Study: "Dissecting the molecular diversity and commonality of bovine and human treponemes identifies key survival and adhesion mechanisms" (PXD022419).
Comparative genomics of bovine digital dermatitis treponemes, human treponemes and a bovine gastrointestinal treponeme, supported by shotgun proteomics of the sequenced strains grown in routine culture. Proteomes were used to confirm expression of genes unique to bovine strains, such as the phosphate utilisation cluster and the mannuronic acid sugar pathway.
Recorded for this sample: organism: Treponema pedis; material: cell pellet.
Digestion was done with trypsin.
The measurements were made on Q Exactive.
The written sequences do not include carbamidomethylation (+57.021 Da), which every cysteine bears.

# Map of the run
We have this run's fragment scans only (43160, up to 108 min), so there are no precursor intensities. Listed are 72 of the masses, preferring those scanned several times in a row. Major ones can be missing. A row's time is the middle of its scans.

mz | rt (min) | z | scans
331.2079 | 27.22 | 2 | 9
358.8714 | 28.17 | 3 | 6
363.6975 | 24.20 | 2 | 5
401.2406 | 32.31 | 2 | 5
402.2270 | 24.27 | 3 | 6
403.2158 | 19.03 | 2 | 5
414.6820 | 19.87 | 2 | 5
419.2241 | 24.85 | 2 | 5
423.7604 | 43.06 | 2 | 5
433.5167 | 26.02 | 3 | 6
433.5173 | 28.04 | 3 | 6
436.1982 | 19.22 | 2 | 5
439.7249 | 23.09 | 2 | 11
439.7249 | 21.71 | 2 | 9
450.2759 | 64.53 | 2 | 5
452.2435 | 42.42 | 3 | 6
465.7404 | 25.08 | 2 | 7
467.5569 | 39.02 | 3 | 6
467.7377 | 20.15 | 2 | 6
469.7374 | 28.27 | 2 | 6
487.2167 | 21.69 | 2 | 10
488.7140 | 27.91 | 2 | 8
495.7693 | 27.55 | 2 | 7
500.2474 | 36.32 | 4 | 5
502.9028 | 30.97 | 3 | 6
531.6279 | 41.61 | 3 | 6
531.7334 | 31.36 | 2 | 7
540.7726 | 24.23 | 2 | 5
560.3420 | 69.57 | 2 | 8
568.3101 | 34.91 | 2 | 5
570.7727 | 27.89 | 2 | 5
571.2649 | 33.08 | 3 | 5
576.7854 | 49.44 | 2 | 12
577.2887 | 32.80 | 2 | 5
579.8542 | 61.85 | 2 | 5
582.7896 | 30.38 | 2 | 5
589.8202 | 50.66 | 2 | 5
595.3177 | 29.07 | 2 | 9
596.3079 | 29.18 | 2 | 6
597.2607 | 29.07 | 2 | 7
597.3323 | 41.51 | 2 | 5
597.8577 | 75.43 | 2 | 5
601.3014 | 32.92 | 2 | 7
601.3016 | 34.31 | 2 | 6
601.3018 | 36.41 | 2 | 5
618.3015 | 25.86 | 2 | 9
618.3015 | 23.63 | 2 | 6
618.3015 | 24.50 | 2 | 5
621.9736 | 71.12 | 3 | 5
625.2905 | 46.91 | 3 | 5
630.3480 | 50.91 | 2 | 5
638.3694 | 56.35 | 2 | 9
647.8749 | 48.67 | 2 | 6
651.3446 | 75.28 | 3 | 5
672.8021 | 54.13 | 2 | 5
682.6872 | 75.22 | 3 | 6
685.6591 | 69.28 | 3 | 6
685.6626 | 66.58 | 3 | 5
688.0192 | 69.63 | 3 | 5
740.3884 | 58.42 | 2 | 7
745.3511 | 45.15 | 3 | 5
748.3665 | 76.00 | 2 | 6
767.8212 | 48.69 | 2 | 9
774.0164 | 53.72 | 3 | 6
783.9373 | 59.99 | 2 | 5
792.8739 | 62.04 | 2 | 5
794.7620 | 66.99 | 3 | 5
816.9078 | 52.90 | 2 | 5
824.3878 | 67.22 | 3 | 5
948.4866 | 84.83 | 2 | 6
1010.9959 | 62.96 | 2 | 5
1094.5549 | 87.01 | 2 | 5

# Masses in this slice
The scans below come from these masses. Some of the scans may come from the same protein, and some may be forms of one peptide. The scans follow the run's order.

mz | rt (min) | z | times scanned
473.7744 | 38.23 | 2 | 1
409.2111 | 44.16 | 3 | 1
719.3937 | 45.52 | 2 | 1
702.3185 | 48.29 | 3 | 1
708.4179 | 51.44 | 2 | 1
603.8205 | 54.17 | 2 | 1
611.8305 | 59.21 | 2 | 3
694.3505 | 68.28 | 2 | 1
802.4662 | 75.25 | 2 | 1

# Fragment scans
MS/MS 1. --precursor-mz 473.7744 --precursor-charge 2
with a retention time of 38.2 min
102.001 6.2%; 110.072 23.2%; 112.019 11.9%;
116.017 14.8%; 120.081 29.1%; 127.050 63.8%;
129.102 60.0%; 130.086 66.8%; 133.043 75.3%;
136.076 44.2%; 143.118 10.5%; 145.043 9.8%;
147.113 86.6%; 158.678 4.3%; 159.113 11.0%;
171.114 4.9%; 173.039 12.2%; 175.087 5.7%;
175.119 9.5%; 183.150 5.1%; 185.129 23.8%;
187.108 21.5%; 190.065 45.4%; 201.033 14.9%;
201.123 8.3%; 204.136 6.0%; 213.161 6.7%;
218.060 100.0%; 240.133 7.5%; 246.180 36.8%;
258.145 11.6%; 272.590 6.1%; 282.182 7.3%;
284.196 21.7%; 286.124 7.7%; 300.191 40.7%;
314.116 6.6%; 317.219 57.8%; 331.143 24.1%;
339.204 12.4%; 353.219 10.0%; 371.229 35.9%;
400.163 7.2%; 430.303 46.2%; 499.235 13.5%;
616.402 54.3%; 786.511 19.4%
Best match: CGLSVIAVK
Certainty: near certain
Competing matches: none close
Protein: Proline--tRNA ligase (proS, S5ZW63, Treponema pedis)
Marked peaks:
* 218.060 = b2
* 147.113 = y1
* 133.043 = a1
* 130.086 = y1-NH3
* 129.102 = y1-H2O
* 317.219 = y3
* 616.402 = y6
* 430.303 = y4
* 190.065 = a2
* 300.191 = y3-NH3
* 246.180 = y2
* 371.229 = internal-SVIA
* 331.143 = b3
* 185.129 = internal-IA
* 284.196 = internal-VIA
* 187.108 = internal-SV
* 786.511 = y8
* 499.235 = b5-H2O
* 258.145 = internal-GLS
* 159.113 = internal-SV-CO
* 143.118 = internal-GL-CO
* 201.123 = internal-LS
* 240.133 = internal-GLS-H2O
* 400.163 = b4-H2O
* 213.161 = internal-VI
* 171.114 = internal-GL

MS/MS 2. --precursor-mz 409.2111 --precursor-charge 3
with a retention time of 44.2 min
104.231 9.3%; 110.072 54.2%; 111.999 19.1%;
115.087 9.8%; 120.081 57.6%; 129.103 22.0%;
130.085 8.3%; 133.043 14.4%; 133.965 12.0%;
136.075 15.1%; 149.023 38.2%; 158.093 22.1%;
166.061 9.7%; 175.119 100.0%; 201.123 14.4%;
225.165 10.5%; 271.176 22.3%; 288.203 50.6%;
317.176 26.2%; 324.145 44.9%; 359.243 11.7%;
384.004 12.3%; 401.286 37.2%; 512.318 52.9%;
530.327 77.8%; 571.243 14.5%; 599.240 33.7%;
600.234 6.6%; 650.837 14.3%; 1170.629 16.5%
Best match: WHSMGPELLR
Certainty: near certain
Competing matches: none close
Protein: Proline--tRNA ligase (proS, S5ZW63, Treponema pedis)
Marked peaks:
* 175.119 = y1
* 530.327 = y4
* 110.072 = immonium H
* 512.318 = y4-H2O
* 288.203 = y2
* 324.145 = b2
* 401.286 = y3
* 599.240 = b5
* 271.176 = y2-NH3
* 158.093 = y1-NH3
* 571.243 = a5

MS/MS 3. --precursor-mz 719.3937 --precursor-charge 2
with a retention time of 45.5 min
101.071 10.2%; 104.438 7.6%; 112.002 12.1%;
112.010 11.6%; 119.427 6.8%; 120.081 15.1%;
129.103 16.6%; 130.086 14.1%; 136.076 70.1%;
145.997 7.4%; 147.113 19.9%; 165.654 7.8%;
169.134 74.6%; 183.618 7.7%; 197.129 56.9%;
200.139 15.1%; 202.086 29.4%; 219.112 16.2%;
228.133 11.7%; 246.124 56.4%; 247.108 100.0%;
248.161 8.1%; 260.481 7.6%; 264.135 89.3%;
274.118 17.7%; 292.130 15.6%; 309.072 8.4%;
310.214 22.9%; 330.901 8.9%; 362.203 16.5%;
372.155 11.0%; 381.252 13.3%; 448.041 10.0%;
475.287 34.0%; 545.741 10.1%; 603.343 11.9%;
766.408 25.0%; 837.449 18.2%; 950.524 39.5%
Best match: QYPVLAYQINTK
Certainty: near certain
Competing matches: none close
Protein: Proline--tRNA ligase (proS, S5ZW63, Treponema pedis)
Marked peaks:
* 264.135 = a2
* 169.134 = internal-PV-CO
* 136.076 = immonium Y
* 197.129 = internal-PV
* 950.524 = y8
* 475.287 = y4
* 766.408 = y6
* 310.214 = internal-PVL
* 147.113 = y1
* 837.449 = y7
* 274.118 = b2-H2O
* 129.103 = y1-H2O
* 362.203 = y3
* 292.130 = b2
* 200.139 = internal-IN-CO
* 130.086 = y1-NH3
* 381.252 = internal-PVLA
* 603.343 = y5
* 228.133 = internal-IN
* 372.155 = b3-NH3
* 101.071 = a1
* 248.161 = y2

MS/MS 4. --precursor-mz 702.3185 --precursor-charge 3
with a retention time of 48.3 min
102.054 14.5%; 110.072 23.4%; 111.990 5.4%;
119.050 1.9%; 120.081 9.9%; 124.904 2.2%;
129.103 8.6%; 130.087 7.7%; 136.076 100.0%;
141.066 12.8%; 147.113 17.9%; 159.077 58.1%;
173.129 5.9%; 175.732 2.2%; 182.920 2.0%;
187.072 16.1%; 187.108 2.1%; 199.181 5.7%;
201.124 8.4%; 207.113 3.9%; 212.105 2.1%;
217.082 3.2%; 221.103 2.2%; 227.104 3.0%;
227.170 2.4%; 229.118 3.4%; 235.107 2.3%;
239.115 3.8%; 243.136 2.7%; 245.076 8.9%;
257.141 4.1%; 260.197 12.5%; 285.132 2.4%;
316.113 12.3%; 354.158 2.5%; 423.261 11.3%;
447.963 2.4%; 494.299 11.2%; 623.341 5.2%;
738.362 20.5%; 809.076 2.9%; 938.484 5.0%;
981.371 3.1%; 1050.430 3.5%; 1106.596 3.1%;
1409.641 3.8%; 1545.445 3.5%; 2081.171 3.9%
Best match: DAYSFHTSEESLDEAYLK
Certainty: very likely
Competing matches: none close
Protein: Proline--tRNA ligase (proS, S5ZW63, Treponema pedis)
Marked peaks:
* 136.076 = immonium Y
* 159.077 = a2
* 110.072 = immonium H
* 738.362 = y6
* 147.113 = y1
* 187.072 = b2
* 102.054 = immonium E
* 260.197 = y2
* 316.113 = internal-DEA
* 423.261 = y3
* 494.299 = y4
* 120.081 = immonium F
* 245.076 = internal-DE
* 129.103 = y1-H2O
* 201.124 = internal-SL
* 130.087 = y1-NH3
* 173.129 = internal-SL-CO
* 623.341 = y5
* 938.484 = y8
* 207.113 = internal-AY-CO
* 239.115 = internal-HT
* 229.118 = internal-LD
* 217.082 = internal-SE
* 235.107 = internal-AY
* 221.103 = internal-HT-H2O

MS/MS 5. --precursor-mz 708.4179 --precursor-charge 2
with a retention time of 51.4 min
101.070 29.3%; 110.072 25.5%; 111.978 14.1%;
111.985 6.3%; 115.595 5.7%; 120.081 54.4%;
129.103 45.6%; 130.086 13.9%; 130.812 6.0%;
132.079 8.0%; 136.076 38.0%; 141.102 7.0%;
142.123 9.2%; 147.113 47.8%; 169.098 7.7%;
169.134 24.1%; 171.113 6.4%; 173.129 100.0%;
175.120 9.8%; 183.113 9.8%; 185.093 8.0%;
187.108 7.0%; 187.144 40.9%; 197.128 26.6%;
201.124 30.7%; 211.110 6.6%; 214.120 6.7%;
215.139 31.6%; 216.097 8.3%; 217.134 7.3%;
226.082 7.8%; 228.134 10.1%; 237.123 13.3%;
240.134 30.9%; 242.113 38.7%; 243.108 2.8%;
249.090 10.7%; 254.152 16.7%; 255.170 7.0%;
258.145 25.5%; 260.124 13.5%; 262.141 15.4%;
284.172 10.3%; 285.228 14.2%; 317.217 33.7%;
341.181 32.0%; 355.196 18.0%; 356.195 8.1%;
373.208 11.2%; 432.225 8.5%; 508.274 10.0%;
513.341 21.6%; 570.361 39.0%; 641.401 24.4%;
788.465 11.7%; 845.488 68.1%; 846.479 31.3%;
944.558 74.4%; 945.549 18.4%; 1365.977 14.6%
Best match: ITGTVVGFAGPVGLK
Certainty: near certain
Competing matches: none close
Protein: Proline--tRNA ligase (proS, S5ZW63, Treponema pedis)
Marked peaks:
* 173.129 = internal-TV-CO
* 944.558 = y10
* 845.488 = y9
* 120.081 = immonium F
* 147.113 = y1
* 129.103 = y1-H2O
* 187.144 = a2
* 570.361 = y6
* 242.113 = internal-TGT-H2O
* 317.217 = y3
* 215.139 = b2
* 846.479 = b9
* 240.134 = internal-GTV-H2O
* 201.124 = internal-TV
* 197.128 = b2-H2O
* 258.145 = internal-GTV
* 641.401 = y7
* 513.341 = y5
* 355.196 = b4-H2O
* 254.152 = b3-H2O
* 130.086 = y1-NH3
* 260.124 = internal-TGT
* 788.465 = y8
* 373.208 = b4
* 183.113 = internal-TV-H2O
* 171.113 = internal-GL

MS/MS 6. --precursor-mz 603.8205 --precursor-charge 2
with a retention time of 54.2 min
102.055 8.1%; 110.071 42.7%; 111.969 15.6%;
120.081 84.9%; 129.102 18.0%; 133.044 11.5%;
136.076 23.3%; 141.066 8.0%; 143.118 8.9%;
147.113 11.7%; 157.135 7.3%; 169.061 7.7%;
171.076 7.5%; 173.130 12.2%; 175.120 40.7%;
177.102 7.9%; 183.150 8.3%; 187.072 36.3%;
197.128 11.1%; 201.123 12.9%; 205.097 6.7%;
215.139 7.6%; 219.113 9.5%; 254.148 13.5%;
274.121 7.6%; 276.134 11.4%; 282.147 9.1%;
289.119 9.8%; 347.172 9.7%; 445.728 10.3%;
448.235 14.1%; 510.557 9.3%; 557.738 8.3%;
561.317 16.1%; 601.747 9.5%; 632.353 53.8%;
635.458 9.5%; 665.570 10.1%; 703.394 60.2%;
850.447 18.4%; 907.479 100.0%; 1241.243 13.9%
Best match: EGIGFAAICIR
Certainty: near certain
Competing matches: none close
Protein: Proline--tRNA ligase (proS, S5ZW63, Treponema pedis)
Marked peaks:
* 907.479 = y8
* 120.081 = immonium F
* 703.394 = y6
* 632.353 = y5
* 175.120 = y1
* 187.072 = b2
* 850.447 = y7
* 561.317 = y4
* 448.235 = y3
* 133.044 = immonium C(cam)
* 276.134 = internal-GFA
* 445.728 = y8-NH3++
* 347.172 = internal-GFAA
* 219.113 = internal-FA
* 282.147 = b3-H2O
* 102.055 = a1
* 177.102 = internal-GF-CO
* 169.061 = b2-H2O
* 274.121 = internal-IC
* 205.097 = internal-GF

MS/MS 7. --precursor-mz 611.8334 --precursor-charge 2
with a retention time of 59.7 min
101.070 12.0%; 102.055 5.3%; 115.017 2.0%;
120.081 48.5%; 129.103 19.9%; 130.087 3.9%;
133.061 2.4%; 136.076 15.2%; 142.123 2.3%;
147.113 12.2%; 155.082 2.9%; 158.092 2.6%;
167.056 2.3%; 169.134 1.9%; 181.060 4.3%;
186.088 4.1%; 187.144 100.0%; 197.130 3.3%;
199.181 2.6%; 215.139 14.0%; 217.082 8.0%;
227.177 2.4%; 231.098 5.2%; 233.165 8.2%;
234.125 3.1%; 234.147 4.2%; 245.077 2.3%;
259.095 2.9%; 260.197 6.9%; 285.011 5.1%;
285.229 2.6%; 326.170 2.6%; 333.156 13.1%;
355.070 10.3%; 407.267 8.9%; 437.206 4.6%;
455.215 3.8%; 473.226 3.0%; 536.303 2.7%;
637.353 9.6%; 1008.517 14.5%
Best match: TIEELTEFLK
Certainty: near certain
Competing matches: none close
Protein: Proline--tRNA ligase (proS, S5ZW63, Treponema pedis)
Marked peaks:
* 187.144 = a2
* 120.081 = immonium F
* 129.103 = y1-H2O
* 1008.517 = y8
* 215.139 = b2
* 147.113 = y1
* 637.353 = y5
* 407.267 = y3
* 260.197 = y2
* 102.055 = immonium E
* 231.098 = internal-TE
* 130.087 = y1-NH3
* 455.215 = b4-H2O
* 197.130 = b2-H2O
* 473.226 = b4
* 259.095 = internal-EE
* 536.303 = y4
* 326.170 = b3-H2O

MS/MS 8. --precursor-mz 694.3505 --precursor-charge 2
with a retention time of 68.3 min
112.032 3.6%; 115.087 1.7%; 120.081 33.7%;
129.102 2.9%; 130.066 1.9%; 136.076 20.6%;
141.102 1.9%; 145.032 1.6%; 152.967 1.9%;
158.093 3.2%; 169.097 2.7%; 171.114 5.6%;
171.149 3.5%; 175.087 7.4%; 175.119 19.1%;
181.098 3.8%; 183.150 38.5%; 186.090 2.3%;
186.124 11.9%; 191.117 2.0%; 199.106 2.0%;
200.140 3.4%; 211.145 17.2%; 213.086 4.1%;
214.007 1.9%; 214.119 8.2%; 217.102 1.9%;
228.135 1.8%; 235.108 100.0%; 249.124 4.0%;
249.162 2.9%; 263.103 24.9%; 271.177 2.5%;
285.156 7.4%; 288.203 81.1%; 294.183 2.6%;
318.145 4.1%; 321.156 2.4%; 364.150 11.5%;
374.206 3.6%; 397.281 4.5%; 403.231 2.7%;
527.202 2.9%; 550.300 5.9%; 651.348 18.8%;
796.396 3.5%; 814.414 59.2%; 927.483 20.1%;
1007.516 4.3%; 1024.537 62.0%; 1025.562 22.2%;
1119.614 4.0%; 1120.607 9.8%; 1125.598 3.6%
Best match: DFTPLYTFDLR
Certainty: near certain
Competing matches: none close
Protein: Proline--tRNA ligase (proS, S5ZW63, Treponema pedis)
Marked peaks:
* 235.108 = a2
* 288.203 = y2
* 814.414 = y6
* 183.150 = internal-PL-CO
* 120.081 = immonium F
* 263.103 = b2
* 136.076 = immonium Y
* 175.119 = y1
* 651.348 = y5
* 211.145 = internal-PL
* 364.150 = b3
* 550.300 = y4
* 171.114 = internal-TP-CO
* 1007.516 = y8-NH3
* 249.124 = internal-FT
* 181.098 = internal-TP-H2O
* 1125.598 = y9
* 374.206 = internal-PLY
* 796.396 = y6-H2O
* 158.093 = y1-NH3
* 403.231 = y3
* 271.177 = y2-NH3
* 199.106 = internal-TP

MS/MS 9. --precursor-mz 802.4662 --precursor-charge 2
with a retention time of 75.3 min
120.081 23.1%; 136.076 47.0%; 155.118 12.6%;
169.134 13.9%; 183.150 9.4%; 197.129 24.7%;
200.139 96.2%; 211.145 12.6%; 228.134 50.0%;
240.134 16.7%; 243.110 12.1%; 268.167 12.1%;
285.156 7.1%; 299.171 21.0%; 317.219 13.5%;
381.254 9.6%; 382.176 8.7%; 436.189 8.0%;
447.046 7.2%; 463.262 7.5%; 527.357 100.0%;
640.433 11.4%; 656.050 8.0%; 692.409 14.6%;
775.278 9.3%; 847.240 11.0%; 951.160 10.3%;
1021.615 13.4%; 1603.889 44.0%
Best match: NLANGLFAYLPLGLK
Certainty: very likely
Competing matches: none close
Protein: Proline--tRNA ligase (proS, S5ZW63, Treponema pedis)
Marked peaks:
* 527.357 = y5
* 200.139 = a2
* 228.134 = b2
* 136.076 = immonium Y
* 120.081 = immonium F
* 299.171 = b3
* 317.219 = y3
* 1021.615 = y9
* 211.145 = internal-LP
* 268.167 = internal-PLG
* 243.110 = internal-ANG
* 640.433 = y6
* 183.150 = internal-LP-CO
* 382.176 = internal-FAY
* 285.156 = internal-NGL

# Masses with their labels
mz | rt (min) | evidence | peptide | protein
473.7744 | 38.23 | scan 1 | CGLSVIAVK | proS
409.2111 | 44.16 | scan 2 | WHSMGPELLR | proS
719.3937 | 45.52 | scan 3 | QYPVLAYQINTK | proS
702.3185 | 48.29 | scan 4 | DAYSFHTSEESLDEAYLK | proS
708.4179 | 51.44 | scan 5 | ITGTVVGFAGPVGLK | proS
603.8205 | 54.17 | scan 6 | EGIGFAAICIR | proS
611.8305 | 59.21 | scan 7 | TIEELTEFLK | proS
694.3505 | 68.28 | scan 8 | DFTPLYTFDLR | proS
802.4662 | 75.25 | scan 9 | NLANGLFAYLPLGLK | proS

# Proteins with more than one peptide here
- Scans 1, 2, 3, 4, 5, 6, 7, 8 and 9: 9 peptides of Proline--tRNA ligase (proS, S5ZW63, Treponema pedis). These scans cover residues 15-29, 67-76, 108-119, 140-157, 169-177, 243-252, 278-288, 318-332 and 367-377 of its 561 residues.